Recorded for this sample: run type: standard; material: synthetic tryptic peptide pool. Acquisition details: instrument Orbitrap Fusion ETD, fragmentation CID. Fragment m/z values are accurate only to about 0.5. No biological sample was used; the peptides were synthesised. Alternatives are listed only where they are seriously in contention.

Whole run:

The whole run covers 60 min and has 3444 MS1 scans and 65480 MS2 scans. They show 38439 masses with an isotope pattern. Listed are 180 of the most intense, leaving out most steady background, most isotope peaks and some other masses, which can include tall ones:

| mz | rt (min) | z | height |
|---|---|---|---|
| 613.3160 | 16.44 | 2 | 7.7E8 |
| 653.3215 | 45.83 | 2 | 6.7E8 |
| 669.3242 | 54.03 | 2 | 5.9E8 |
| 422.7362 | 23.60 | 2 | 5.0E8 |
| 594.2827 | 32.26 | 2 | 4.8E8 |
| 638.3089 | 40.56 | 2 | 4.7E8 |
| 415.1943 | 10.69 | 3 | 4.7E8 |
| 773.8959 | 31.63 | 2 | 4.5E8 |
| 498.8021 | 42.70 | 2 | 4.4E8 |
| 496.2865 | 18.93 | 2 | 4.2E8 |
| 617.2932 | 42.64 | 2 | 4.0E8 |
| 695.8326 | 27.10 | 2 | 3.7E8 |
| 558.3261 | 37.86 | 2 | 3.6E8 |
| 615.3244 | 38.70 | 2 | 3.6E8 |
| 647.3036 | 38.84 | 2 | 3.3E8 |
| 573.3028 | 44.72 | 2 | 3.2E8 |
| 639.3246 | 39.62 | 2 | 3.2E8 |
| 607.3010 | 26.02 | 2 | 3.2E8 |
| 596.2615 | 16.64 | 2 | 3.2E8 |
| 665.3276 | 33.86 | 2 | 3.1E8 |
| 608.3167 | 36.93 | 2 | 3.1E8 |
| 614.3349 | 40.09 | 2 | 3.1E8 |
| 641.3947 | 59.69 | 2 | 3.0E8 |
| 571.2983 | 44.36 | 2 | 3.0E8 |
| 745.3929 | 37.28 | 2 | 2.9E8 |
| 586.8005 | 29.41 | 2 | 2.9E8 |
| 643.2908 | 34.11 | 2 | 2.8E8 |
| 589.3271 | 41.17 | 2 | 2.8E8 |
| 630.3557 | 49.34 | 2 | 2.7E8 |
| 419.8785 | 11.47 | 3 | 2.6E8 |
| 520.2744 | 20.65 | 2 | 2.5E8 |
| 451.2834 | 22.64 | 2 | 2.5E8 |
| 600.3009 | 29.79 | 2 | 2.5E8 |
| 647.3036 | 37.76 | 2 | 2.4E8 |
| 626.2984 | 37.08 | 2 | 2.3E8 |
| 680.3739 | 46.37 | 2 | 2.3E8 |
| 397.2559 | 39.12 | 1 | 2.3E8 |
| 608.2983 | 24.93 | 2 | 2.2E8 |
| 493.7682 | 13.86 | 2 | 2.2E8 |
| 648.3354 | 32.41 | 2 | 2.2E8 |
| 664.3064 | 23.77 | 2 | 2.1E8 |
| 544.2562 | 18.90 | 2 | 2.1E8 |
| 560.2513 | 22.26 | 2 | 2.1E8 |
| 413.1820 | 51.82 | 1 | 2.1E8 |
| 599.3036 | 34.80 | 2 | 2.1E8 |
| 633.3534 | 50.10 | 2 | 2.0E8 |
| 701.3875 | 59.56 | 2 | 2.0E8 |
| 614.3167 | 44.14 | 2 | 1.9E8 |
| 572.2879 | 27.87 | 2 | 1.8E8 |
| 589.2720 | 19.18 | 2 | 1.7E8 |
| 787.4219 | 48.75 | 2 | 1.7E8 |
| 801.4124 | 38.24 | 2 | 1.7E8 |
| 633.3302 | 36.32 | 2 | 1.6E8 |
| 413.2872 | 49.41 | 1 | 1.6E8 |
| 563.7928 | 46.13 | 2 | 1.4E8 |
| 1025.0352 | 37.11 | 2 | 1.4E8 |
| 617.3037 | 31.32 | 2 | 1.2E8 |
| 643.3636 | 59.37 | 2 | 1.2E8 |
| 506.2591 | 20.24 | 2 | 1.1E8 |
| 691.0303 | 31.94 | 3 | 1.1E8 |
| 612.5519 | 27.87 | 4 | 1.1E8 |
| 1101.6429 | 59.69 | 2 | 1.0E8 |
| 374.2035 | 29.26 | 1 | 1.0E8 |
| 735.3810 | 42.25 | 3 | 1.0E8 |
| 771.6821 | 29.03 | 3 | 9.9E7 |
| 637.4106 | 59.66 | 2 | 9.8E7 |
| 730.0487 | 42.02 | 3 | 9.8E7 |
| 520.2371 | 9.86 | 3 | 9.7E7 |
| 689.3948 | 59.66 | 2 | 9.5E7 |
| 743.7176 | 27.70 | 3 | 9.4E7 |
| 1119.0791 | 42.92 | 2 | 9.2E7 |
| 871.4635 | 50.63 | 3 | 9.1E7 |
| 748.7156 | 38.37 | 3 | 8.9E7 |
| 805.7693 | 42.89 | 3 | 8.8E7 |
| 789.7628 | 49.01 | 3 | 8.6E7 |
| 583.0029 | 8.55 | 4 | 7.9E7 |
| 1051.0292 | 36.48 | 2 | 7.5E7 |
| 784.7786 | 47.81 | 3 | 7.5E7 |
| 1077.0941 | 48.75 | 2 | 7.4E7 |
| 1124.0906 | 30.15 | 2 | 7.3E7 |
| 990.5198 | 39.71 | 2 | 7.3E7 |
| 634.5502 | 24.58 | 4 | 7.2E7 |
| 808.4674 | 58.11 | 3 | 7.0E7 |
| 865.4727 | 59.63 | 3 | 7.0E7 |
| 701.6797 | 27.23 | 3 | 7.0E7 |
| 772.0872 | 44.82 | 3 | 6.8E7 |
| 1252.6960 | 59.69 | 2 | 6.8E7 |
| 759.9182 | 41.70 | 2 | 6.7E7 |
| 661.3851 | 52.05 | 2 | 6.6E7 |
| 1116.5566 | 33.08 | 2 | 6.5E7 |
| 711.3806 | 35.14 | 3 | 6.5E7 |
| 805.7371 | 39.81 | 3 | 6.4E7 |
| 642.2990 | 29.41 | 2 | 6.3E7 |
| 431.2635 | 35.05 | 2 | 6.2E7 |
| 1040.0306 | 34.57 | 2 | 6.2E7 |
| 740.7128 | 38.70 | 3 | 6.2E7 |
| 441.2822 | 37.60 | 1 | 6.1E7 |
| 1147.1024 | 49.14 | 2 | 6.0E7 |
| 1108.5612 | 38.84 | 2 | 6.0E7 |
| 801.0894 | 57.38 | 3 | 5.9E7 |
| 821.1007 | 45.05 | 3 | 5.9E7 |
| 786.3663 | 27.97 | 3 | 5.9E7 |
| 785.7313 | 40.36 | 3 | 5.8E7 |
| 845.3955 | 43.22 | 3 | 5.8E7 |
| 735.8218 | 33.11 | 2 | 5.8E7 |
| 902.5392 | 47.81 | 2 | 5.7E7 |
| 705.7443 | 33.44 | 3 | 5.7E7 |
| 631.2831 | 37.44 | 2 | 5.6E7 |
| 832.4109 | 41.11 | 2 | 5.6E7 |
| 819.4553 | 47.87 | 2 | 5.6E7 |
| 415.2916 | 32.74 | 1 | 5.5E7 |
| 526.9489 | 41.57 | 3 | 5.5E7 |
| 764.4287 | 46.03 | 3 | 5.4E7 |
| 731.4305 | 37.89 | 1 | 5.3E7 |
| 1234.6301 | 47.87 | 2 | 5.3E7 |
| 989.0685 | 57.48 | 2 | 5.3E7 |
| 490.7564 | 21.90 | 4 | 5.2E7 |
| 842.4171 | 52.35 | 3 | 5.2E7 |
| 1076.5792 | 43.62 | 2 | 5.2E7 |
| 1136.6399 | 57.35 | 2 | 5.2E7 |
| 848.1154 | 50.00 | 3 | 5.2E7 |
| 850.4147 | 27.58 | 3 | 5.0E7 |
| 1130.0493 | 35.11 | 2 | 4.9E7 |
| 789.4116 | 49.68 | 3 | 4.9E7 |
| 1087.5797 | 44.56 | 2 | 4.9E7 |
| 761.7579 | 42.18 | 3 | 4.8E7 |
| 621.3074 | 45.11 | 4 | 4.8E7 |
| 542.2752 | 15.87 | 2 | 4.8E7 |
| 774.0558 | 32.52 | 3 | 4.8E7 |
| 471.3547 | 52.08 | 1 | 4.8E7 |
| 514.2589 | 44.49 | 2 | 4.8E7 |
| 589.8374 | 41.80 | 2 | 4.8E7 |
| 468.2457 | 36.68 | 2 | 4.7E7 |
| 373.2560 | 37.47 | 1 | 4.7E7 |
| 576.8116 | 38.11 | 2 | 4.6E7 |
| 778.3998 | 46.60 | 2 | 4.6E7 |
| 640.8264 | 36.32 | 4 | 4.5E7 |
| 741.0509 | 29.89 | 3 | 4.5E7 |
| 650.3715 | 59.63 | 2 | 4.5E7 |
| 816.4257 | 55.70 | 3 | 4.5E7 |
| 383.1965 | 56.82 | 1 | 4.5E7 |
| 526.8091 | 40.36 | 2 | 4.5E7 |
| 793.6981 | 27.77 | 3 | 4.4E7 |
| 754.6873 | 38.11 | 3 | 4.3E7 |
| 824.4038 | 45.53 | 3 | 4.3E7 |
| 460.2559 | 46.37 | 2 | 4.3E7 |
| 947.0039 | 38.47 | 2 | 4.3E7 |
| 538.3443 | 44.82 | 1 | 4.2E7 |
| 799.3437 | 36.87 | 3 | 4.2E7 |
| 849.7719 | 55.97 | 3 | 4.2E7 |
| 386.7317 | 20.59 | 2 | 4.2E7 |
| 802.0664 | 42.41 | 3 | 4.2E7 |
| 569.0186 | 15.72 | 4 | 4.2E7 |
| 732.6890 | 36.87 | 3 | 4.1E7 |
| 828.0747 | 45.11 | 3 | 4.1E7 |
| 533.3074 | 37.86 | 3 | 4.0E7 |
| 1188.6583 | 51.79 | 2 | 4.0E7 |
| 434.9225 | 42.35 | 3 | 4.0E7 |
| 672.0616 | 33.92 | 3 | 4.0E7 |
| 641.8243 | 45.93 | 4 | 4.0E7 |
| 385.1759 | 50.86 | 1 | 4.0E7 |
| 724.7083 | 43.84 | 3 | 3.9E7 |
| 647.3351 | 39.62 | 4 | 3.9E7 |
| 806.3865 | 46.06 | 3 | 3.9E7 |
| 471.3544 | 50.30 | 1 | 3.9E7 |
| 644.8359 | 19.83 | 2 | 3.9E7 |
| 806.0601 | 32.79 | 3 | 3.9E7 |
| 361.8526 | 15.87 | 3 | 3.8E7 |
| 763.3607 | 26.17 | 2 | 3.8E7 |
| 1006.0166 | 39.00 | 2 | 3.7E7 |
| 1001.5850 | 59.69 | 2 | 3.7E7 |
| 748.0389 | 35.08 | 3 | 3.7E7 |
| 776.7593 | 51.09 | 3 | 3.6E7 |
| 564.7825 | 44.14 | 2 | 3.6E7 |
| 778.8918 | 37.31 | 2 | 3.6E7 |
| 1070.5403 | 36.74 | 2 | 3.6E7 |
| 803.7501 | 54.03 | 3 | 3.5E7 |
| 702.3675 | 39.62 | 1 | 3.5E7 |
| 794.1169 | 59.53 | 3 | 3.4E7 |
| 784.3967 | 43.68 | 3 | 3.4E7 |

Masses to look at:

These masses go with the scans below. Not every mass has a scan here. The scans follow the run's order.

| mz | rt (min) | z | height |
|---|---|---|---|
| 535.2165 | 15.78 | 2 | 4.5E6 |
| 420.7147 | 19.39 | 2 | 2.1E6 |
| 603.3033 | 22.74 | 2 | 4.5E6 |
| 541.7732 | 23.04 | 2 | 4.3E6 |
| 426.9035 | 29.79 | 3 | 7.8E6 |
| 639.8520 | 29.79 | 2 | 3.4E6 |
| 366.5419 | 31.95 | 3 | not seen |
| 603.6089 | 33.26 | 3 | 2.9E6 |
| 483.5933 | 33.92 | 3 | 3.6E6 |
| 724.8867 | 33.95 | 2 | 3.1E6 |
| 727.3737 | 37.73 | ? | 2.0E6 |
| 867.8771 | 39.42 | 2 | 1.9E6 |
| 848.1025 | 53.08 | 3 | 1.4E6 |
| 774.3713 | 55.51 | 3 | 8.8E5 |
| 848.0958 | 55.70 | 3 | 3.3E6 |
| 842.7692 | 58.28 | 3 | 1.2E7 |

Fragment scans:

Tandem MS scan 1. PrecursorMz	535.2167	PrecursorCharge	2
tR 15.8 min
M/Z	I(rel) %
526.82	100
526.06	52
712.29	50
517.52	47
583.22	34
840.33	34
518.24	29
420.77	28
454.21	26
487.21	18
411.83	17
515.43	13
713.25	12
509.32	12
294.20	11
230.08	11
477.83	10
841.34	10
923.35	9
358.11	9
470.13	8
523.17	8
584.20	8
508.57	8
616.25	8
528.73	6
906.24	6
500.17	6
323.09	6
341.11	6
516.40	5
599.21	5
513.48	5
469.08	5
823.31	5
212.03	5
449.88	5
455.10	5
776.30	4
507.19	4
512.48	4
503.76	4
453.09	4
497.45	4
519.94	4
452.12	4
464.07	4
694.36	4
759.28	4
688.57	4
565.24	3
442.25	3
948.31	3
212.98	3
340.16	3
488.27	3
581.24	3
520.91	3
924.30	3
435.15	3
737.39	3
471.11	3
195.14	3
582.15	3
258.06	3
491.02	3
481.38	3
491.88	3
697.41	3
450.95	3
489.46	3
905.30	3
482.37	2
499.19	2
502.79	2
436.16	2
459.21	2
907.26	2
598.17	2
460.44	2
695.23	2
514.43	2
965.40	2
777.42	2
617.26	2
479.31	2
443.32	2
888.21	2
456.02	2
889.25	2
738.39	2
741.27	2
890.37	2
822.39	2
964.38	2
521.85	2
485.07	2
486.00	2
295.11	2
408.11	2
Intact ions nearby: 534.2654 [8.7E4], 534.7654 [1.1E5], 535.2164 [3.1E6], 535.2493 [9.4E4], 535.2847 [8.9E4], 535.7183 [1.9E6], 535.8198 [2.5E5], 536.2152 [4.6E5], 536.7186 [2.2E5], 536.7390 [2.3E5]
Match: DNQEEC[Carbamidomethyl]FK (99%)
What each peak is: 294.20 = y2 +FK; 454.21 = y3 +C[Carbamidomethyl]; 583.22 = y4 +E; 712.29 = y5 +E; 840.33 = y6 +Q; 420.77 = y6++; 477.83 = y7++ +N; 230.08 = b2 +DN; 358.11 = b3 +Q; 487.21 = b4 +E; 616.25 = b5 +E; 776.30 = b6 +C[Carbamidomethyl]; 923.35 = b7 +F; 565.24 = y4-H2O; 694.36 = y5-H2O; 822.39 = y6-H2O; 823.31 = y6-NH3; 411.83 = y6-H2O++; 212.03 = b2-H2O; 340.16 = b3-H2O; 341.11 = b3-NH3; 470.13 = b4-NH3; 598.17 = b5-H2O; 599.21 = b5-NH3; 759.28 = b6-NH3; 905.30 = b7-H2O; 526.06 = precursor-H2O++; 455.10 = y3 isotope; 471.11 = b4-NH3 isotope; 488.27 = b4 isotope; 584.20 = y4 isotope; 617.26 = b5 isotope; 713.25 = y5 isotope; 777.42 = b6 isotope; 841.34 = y6 isotope; 924.30 = b7 isotope

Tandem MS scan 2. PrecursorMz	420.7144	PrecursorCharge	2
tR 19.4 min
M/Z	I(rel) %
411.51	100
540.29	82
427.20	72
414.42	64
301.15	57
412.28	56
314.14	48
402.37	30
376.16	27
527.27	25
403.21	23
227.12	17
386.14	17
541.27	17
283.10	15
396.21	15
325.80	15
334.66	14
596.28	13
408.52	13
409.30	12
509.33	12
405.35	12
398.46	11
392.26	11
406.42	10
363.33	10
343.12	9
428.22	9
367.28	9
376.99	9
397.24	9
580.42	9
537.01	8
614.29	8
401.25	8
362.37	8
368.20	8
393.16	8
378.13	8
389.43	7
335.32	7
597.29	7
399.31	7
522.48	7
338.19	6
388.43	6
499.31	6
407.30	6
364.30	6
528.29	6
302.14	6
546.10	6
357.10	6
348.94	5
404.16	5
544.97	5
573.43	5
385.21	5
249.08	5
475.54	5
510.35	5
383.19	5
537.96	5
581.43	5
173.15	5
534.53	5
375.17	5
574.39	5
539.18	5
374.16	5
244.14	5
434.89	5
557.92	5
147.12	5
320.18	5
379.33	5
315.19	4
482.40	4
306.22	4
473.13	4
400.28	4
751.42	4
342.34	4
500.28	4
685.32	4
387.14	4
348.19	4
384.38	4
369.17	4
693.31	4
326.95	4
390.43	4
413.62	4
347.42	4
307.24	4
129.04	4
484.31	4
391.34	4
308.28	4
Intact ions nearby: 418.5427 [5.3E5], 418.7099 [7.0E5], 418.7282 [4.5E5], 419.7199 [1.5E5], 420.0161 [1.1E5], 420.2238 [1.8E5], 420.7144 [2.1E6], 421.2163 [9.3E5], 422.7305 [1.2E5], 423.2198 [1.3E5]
Match: DGQIISHA (99%)
What each peak is: 227.12 = y2 +HA; 314.14 = y3 +S; 427.20 = y4 +I; 540.29 = y5 +I; 334.66 = y6++ +Q; 363.33 = y7++ +G; 173.15 = b2 +DG; 301.15 = b3 +Q; 527.27 = b5 +II; 614.29 = b6 +S; 751.42 = b7 +H; 283.10 = b3-H2O; 396.21 = b4-H2O; 509.33 = b5-H2O; 596.28 = b6-H2O; 411.51 = precursor-H2O++; 428.22 = y4 isotope; 510.35 = b5-H2O isotope; 528.29 = b5 isotope; 541.27 = y5 isotope

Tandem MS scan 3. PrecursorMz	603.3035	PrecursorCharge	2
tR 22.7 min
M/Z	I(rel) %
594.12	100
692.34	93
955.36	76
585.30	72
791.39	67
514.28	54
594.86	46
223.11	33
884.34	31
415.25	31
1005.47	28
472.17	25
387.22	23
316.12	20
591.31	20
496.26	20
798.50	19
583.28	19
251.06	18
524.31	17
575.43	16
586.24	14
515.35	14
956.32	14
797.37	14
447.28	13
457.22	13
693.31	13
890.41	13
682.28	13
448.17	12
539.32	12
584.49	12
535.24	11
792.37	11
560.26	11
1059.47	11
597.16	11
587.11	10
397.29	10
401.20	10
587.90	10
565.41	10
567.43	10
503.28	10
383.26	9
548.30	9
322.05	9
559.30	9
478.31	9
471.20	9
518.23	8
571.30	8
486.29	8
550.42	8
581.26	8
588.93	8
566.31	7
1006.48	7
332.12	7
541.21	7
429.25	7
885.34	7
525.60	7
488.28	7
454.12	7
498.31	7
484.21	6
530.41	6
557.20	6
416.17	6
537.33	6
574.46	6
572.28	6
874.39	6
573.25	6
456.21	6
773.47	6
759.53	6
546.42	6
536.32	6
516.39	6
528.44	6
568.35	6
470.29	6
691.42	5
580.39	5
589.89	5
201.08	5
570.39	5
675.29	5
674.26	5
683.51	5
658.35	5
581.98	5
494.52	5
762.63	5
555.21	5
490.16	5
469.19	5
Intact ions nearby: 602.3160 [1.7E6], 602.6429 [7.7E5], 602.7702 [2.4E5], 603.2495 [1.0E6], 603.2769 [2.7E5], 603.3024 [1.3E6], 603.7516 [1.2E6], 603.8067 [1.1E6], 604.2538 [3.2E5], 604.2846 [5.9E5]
Match: SLDVVSGTDGQK (99%)
What each peak is: 332.12 = y3 +GQK; 447.28 = y4 +D; 548.30 = y5 +T; 692.34 = y7 +SG; 791.39 = y8 +V; 890.41 = y9 +V; 1005.47 = y10 +D; 503.28 = y10++; 201.08 = b2 +SL; 316.12 = b3 +D; 415.25 = b4 +V; 514.28 = b5 +V; 658.35 = b7 +SG; 759.53 = b8 +T; 874.39 = b9 +D; 1059.47 = b11 +GQ; 429.25 = y4-H2O; 674.26 = y7-H2O; 675.29 = y7-NH3; 773.47 = y8-H2O; 397.29 = b4-H2O; 496.26 = b5-H2O; 583.28 = b6-H2O; 387.22 = a4; 486.29 = a5; 594.12 = precursor-H2O++; 416.17 = b4 isotope; 515.35 = b5 isotope; 693.31 = y7 isotope; 792.37 = y8 isotope; 1006.48 = y10 isotope

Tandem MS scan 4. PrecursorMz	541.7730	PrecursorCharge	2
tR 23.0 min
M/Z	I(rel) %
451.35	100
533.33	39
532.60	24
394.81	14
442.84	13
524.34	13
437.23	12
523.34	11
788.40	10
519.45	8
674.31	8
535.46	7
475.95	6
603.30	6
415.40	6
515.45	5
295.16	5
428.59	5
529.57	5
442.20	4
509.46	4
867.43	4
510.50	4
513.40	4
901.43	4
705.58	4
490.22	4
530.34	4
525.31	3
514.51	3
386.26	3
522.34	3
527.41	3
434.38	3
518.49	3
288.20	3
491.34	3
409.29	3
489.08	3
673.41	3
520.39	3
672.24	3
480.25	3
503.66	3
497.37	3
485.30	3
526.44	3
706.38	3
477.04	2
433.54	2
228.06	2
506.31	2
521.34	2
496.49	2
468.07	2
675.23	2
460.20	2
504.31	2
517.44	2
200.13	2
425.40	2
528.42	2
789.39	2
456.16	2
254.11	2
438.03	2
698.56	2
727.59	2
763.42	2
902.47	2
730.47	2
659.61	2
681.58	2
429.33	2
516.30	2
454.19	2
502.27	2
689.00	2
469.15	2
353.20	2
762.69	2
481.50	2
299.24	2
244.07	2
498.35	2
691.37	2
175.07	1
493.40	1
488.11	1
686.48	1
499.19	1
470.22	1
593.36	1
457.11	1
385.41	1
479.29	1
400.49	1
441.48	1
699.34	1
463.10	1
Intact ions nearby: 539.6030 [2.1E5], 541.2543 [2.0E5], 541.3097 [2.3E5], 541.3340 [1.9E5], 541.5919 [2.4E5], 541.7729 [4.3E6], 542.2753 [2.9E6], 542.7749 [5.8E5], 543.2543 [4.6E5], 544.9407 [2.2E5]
Match: TNHHLANLY (99%)
What each peak is: 295.16 = y2 +LY; 409.29 = y3 +N; 480.25 = y4 +A; 867.43 = y7 +HHL; 490.22 = b4; 603.30 = b5 +L; 674.31 = b6 +A; 788.40 = b7 +N; 394.81 = b7++; 901.43 = b8 +L; 451.35 = b8++; 532.60 = precursor-H2O++; 675.23 = b6 isotope; 789.39 = b7 isotope; 902.47 = b8 isotope

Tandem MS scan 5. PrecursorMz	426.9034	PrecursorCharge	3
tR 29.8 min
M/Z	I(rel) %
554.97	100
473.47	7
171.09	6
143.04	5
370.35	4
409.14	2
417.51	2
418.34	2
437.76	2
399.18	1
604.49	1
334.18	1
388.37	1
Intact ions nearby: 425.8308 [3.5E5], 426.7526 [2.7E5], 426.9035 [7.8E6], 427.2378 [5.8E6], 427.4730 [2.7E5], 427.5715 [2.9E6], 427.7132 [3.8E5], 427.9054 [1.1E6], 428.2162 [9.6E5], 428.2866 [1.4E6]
Match: AVYAVAHGLHQL (90%)
What each peak is: 473.47 = y9++; 554.97 = y10++ +Y; 370.35 = y10+++; 171.09 = b2 +AV; 334.18 = b3 +Y; 143.04 = a2

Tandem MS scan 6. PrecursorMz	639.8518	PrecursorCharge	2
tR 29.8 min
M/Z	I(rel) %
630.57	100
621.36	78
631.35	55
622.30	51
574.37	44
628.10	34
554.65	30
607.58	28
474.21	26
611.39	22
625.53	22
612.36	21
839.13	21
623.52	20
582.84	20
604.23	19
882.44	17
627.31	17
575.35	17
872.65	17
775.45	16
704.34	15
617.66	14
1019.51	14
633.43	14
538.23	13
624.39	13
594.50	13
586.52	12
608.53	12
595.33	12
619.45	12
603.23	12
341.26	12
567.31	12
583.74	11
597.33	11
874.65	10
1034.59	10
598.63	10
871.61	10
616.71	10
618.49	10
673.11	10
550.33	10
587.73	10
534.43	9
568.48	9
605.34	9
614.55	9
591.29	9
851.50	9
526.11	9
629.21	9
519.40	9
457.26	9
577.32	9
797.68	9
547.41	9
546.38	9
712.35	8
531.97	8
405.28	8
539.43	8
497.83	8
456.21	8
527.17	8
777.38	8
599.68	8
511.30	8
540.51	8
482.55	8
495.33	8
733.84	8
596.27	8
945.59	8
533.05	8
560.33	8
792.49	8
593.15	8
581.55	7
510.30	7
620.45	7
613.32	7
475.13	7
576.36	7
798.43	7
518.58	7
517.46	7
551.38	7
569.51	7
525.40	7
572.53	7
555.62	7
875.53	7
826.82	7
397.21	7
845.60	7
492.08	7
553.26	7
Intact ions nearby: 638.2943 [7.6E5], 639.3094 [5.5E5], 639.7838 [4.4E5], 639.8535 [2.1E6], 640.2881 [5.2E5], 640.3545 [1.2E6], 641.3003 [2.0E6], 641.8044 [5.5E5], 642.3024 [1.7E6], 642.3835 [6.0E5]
Match: AVYAVAHGLHQL (99%)
What each peak is: 397.21 = y3 +HQL; 510.30 = y4 +L; 567.31 = y5 +G; 704.34 = y6 +H; 775.45 = y7 +A; 945.59 = y9 +AV; 554.65 = y10++ +Y; 405.28 = b4; 712.35 = b7 +VAH; 882.44 = b9 +GL; 1019.51 = b10 +H; 574.37 = b11++ +Q; 630.57 = precursor-H2O++

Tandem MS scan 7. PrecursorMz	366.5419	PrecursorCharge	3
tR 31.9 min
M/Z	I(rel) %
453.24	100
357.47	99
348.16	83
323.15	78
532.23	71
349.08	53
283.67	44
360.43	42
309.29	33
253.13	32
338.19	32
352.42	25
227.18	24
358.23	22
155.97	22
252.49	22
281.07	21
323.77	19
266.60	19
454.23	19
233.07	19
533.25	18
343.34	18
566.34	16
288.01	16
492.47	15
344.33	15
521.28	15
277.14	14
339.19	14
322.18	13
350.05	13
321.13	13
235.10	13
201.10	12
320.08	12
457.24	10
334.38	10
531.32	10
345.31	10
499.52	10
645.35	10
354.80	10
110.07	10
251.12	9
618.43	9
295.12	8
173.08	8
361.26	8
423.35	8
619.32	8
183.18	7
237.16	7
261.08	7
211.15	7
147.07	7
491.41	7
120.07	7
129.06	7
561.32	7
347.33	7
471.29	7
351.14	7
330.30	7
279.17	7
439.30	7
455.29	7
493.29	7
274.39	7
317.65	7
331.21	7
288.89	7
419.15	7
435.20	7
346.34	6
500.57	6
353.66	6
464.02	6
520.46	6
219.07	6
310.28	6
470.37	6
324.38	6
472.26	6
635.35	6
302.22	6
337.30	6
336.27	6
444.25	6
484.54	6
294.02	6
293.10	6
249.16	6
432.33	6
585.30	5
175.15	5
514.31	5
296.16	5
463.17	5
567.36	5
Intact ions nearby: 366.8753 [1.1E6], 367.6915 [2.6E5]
Match: PHSPLISIPH (99%)
What each peak is: 155.97 = y1 +H; 253.13 = y2 +P; 453.24 = y4 +SI; 566.34 = y5 +I; 283.67 = y5++; 235.10 = b2 +PH; 322.18 = b3 +S; 419.15 = b4 +P; 532.23 = b5 +L; 266.60 = b5++; 645.35 = b6 +I; 323.15 = b6++; 348.16 = y3-H2O; 435.20 = y4-H2O; 110.07 = immonium H; 454.23 = y4 isotope; 533.25 = b5 isotope; 567.36 = y5 isotope

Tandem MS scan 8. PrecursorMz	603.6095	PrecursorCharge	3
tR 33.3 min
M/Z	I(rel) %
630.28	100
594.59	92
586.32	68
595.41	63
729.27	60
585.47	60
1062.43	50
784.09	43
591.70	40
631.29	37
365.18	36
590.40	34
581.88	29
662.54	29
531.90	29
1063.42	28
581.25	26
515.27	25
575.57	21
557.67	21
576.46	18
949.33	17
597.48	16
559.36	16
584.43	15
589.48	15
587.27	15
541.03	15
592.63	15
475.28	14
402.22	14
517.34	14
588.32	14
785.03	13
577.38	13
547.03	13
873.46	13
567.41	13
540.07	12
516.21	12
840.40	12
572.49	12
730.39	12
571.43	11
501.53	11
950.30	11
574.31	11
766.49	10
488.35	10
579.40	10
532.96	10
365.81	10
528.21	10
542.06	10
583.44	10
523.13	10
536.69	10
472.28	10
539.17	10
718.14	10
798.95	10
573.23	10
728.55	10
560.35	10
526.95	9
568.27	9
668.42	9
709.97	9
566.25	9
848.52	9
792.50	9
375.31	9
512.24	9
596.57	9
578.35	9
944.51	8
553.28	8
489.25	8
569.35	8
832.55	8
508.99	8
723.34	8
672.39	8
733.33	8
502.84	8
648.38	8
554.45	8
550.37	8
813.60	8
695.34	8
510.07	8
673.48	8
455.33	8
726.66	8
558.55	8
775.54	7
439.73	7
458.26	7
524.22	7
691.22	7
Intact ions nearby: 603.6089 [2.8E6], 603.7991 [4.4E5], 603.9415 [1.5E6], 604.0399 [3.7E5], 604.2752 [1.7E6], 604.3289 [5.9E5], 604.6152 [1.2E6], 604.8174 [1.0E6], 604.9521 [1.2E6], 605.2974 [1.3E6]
Match: ELNEGDHDGLVDIM[Oxidation]VH (99%)
What each peak is: 402.22 = y3 +M[Oxidation]VH; 515.27 = y4 +I; 630.28 = y5 +D; 729.27 = y6 +V; 365.18 = y6++; 662.54 = y12++; 784.09 = y14++ +NE; 840.40 = y15++ +L; 590.40 = b11++; 695.34 = b13-H2O++; 458.26 = a4; 631.29 = y5 isotope; 730.39 = y6 isotope

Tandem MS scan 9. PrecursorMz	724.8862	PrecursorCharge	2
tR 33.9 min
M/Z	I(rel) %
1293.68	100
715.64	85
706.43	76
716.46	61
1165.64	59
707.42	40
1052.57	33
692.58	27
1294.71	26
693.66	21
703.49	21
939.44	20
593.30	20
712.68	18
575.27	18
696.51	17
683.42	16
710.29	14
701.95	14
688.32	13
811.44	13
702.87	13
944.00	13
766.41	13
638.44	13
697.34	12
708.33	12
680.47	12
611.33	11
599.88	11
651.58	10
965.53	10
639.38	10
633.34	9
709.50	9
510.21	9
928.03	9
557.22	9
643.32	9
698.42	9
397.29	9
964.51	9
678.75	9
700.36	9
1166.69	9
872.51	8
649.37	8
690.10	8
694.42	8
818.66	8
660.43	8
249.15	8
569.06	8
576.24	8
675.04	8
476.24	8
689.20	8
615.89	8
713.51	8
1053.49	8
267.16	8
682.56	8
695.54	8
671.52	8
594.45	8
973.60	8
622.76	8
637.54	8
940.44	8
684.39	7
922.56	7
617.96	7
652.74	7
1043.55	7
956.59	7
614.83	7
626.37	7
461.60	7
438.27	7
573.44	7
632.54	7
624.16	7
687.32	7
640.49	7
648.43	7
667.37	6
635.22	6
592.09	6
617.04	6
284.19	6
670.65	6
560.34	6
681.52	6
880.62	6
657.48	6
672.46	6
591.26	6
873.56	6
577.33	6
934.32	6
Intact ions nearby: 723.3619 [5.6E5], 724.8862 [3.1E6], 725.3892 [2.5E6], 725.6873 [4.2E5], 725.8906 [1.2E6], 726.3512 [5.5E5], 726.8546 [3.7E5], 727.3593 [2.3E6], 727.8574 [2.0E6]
Match: SYYLRGAGALLQH (99%)
What each peak is: 284.19 = y2 +QH; 397.29 = y3 +L; 638.44 = y6 +GAL; 766.41 = y8 +GA; 922.56 = y9 +R; 599.88 = y11++ +YL; 683.42 = b5; 811.44 = b7 +GA; 939.44 = b9 +GA; 1052.57 = b10 +L; 1165.64 = b11 +L; 1293.68 = b12 +Q; 267.16 = y2-NH3; 510.21 = y4 or b4-NH3; 715.64 = precursor-H2O++; 684.39 = b5 isotope; 940.44 = b9 isotope; 1053.49 = b10 isotope; 1166.69 = b11 isotope; 1294.71 = b12 isotope

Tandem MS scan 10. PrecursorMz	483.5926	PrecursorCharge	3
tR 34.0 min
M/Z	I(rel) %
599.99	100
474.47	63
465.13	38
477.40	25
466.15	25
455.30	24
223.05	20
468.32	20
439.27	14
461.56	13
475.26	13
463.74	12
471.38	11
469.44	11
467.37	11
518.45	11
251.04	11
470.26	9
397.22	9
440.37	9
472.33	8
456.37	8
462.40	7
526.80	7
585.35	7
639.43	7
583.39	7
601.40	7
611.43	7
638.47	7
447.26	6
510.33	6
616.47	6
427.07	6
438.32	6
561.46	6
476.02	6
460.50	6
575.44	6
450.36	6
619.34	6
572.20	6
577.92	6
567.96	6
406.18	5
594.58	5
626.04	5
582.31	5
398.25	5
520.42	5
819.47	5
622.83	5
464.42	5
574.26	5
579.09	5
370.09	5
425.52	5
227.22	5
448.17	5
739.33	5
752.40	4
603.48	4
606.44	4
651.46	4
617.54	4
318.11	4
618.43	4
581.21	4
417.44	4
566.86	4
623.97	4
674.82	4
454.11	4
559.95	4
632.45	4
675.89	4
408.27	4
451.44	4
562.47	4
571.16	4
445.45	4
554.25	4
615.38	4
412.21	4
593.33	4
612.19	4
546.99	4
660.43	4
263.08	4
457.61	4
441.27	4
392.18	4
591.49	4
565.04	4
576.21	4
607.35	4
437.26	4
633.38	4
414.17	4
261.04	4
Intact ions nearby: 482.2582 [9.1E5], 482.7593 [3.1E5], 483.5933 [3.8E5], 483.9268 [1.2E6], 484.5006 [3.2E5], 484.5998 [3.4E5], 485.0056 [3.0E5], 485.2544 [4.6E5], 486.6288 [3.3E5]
Match: SYYLRGAGALLQH (99%)
What each peak is: 397.22 = y3 +LQH; 510.33 = y4 +L; 581.21 = y5 +A; 518.45 = y10++; 599.99 = y11++ +Y; 251.04 = b2 +SY; 414.17 = b3 +Y; 223.05 = a2

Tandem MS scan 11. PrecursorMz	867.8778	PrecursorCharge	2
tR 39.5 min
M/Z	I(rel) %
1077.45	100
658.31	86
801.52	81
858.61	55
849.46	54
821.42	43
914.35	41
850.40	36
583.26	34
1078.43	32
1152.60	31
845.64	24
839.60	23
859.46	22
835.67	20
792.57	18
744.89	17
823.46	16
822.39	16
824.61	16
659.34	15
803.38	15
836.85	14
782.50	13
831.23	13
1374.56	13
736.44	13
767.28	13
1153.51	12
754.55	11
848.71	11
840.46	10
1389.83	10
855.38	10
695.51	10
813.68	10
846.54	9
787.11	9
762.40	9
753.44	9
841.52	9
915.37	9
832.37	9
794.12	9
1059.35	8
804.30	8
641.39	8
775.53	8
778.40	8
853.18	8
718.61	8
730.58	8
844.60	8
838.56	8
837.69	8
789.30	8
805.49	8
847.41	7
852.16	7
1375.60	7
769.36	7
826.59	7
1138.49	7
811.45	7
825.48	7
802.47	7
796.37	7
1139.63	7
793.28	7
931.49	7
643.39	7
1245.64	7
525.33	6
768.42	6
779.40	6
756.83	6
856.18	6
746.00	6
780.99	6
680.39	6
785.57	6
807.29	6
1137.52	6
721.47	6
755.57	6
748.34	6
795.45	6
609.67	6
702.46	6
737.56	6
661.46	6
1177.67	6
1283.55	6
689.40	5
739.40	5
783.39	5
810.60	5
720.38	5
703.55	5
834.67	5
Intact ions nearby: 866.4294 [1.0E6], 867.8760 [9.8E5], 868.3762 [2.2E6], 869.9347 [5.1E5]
Match: HGEQMPSFYPAENLD (99%)
What each peak is: 658.31 = y6; 821.42 = y7 +Y; 1152.60 = y10 +PSF; 1283.55 = y11 +M; 583.26 = b5; 680.39 = b6 +P; 767.28 = b7 +S; 914.35 = b8 +F; 1077.45 = b9 +Y; 1245.64 = b11 +PA; 1374.56 = b12 +E; 744.89 = b13++ +N; 801.52 = b14++ +L; 641.39 = y6-NH3; 803.38 = y7-H2O; 858.61 = precursor-H2O++; 659.34 = y6 isotope; 768.42 = b7 isotope; 804.30 = y7-H2O isotope; 822.39 = y7 isotope; 915.37 = b8 isotope; 1078.43 = b9 isotope; 1153.51 = y10 isotope; 1375.60 = b12 isotope

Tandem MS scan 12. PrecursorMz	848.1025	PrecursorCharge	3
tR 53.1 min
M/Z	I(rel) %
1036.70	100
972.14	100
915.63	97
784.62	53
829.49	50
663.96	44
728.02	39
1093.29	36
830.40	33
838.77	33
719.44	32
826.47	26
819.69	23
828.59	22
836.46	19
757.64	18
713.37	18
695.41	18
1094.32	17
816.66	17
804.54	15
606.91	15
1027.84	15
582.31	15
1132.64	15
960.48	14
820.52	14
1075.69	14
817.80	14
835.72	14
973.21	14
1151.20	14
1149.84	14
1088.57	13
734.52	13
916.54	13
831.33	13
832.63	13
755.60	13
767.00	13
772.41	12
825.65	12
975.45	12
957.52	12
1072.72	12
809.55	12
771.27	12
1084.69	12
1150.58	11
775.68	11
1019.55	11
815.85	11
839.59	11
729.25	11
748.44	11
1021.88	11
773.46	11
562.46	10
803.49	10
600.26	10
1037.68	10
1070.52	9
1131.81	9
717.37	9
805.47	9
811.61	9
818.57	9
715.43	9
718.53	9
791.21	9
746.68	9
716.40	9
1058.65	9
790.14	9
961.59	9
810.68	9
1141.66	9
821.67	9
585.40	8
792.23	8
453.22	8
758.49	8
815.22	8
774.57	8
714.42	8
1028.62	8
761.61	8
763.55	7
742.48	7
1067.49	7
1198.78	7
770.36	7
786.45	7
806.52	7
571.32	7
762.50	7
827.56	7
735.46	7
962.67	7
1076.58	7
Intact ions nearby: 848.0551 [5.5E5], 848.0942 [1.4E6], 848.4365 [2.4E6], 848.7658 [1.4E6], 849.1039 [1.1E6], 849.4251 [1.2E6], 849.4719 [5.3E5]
Match: EDLLELMMLQNAQM[Oxidation]HQLLLSR (99%)
What each peak is: 1141.66 = y9; 571.32 = y9++; 606.91 = y10++ +A; 663.96 = y11++ +N; 728.02 = y12++ +Q; 784.62 = y13++ +L; 915.63 = y15++ +MM; 972.14 = y16++ +L; 1036.70 = y17++ +E; 1093.29 = y18++ +L; 1149.84 = y19++ +L; 600.26 = b5; 713.37 = b6 +L; 975.45 = b8 +MM; 1088.57 = b9 +L; 838.77 = b14++; 453.22 = b4-H2O; 582.31 = b5-H2O; 695.41 = b6-H2O; 1070.52 = b9-H2O; 714.42 = b6 isotope

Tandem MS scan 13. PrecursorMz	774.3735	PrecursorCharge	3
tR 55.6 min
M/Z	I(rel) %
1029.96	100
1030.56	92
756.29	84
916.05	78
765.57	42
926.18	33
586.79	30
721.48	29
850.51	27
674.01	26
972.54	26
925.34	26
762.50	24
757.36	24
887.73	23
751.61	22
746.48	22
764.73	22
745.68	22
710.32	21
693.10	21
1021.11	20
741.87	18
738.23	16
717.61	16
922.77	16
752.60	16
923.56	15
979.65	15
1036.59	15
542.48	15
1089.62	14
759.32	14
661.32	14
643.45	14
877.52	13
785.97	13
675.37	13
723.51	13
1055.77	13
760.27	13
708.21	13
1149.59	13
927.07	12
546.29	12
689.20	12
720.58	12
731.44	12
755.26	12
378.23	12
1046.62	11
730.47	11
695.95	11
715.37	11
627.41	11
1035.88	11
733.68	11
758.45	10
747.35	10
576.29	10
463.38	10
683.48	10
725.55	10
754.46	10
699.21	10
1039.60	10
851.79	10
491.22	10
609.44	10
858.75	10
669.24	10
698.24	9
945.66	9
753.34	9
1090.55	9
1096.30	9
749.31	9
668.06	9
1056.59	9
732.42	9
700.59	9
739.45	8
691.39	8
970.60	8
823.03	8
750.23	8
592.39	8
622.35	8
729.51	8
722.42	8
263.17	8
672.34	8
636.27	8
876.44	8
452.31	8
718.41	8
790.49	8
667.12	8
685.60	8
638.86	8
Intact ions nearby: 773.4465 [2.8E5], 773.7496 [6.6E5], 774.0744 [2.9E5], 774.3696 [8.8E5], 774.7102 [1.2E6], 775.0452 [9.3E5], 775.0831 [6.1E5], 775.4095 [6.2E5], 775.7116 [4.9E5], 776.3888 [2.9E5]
Match: YVDIMEWLVGTHLATGESDGK (99%)
What each peak is: 592.39 = y6; 764.73 = y8 +AT; 877.52 = y9 +L; 586.79 = y12++ +GTH; 693.10 = y14++ +LV; 916.05 = y17++ +MEW; 1029.96 = y19++ +DI; 263.17 = b2 +YV; 378.23 = b3 +D; 622.35 = b5 +IM; 751.61 = b6 +E

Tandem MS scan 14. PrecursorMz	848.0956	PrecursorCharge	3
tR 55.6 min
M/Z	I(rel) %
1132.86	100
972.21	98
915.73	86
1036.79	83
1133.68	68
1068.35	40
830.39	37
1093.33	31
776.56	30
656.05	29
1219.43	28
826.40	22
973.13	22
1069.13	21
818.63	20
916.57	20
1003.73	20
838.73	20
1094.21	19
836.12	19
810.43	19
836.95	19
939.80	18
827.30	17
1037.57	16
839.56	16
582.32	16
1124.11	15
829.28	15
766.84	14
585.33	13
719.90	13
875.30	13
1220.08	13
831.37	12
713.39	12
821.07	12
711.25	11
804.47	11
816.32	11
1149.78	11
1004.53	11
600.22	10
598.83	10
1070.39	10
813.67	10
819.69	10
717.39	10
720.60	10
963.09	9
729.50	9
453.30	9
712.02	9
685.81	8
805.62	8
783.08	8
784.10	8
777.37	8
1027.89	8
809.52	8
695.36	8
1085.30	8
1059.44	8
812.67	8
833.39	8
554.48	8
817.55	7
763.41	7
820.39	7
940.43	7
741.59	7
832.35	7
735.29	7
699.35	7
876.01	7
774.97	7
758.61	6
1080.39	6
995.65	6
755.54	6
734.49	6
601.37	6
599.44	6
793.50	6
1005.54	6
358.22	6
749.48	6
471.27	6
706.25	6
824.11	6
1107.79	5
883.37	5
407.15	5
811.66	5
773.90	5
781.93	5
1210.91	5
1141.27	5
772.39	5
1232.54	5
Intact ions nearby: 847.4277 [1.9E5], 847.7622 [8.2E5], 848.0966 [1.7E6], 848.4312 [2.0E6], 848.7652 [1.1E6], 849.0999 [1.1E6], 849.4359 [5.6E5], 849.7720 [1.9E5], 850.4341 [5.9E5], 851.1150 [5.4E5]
Same precursor as scan 12, but 3 min later. A modification may sit on another residue here, which would move the fragments between the two sites. The peaks in common include that scan's b5, b6, y15++, y16++, y17++, y18++ and y19++.
Match: EDLLELMM[Oxidation]LQNAQMHQLLLSR (85%); something else (15%)
What each peak is: 729.50 = y6; 598.83 = y10++; 656.05 = y11++ +N; 719.90 = y12++ +Q; 776.56 = y13++ +L; 915.73 = y15++ +MM[Oxidation]; 972.21 = y16++ +L; 1036.79 = y17++ +E; 1093.33 = y18++ +L; 1149.78 = y19++ +L; 600.22 = b5; 713.39 = b6 +L; 1232.54 = b10; 453.30 = b4-H2O; 582.32 = b5-H2O; 695.36 = b6-H2O; 826.40 = b7-H2O

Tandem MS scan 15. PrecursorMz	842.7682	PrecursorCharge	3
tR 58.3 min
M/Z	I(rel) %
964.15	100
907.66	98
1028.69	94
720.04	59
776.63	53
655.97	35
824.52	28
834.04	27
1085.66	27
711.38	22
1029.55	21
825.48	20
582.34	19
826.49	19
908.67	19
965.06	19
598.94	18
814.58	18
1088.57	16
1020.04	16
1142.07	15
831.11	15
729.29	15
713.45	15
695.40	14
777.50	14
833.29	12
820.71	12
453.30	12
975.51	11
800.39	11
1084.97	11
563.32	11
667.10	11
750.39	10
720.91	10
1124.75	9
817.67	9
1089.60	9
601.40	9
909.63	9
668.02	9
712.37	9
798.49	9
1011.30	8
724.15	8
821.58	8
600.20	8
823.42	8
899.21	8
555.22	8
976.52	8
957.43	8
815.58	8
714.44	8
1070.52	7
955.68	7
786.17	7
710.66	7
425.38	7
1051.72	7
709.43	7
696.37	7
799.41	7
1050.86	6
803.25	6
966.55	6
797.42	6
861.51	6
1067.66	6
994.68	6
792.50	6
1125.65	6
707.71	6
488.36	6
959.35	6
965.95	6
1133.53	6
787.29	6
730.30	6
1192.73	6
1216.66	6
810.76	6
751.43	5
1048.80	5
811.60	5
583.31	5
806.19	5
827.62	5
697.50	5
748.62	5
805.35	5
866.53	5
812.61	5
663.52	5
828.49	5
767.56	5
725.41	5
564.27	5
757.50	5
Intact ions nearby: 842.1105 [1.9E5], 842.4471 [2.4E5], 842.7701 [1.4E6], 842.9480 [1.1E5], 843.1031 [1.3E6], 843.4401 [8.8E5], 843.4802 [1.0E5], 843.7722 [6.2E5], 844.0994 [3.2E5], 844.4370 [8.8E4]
Compared with scan 14, this peptide measures about 15.98 Da lighter. Shared peaks include that scan's b6, y10++, y11++, y12++ and y13++. Moved by the same mass, divided by the ion's charge: that scan's b10 to 1216.66, y15++ to 907.66, y16++ to 964.15, y17++ to 1028.69, y18++ to 1084.97.
Match: EDLLELMMLQNAQMHQLLLSR (99%)
What each peak is: 488.36 = y4; 601.40 = y5 +L; 866.53 = y7 +HQ; 598.94 = y10++ +AQM; 655.97 = y11++ +N; 720.04 = y12++ +Q; 776.63 = y13++ +L; 907.66 = y15++ +MM; 964.15 = y16++ +L; 1028.69 = y17++ +E; 1084.97 = y18++ +L; 1142.07 = y19++ +L; 713.45 = b6; 975.51 = b8 +MM; 1088.57 = b9 +L; 1216.66 = b10 +Q; 831.11 = b14++; 453.30 = b4-H2O; 582.34 = b5-H2O; 695.40 = b6-H2O; 957.43 = b8-H2O; 1070.52 = b9-H2O; 583.31 = b5-H2O isotope; 696.37 = b6-H2O isotope; 714.44 = b6 isotope; 976.52 = b8 isotope; 1089.60 = b9 isotope

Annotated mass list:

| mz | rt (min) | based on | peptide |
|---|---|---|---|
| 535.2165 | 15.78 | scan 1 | DNQEEC[Carbamidomethyl]FK |
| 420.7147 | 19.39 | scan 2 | DGQIISHA |
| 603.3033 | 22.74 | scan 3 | SLDVVSGTDGQK |
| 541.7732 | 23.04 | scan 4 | TNHHLANLY |
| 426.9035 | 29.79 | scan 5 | AVYAVAHGLHQL |
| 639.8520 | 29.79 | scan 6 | AVYAVAHGLHQL |
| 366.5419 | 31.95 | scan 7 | PHSPLISIPH |
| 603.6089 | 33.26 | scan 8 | ELNEGDHDGLVDIM[Oxidation]VH |
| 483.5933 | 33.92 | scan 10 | SYYLRGAGALLQH |
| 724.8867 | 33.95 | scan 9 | SYYLRGAGALLQH |
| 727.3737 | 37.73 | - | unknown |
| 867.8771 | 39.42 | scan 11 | HGEQMPSFYPAENLD |
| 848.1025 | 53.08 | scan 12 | EDLLELMMLQNAQM[Oxidation]HQLLLSR |
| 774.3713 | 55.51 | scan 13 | YVDIMEWLVGTHLATGESDGK |
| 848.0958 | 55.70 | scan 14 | EDLLELMM[Oxidation]LQNAQMHQLLLSR |
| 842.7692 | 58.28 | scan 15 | EDLLELMMLQNAQMHQLLLSR |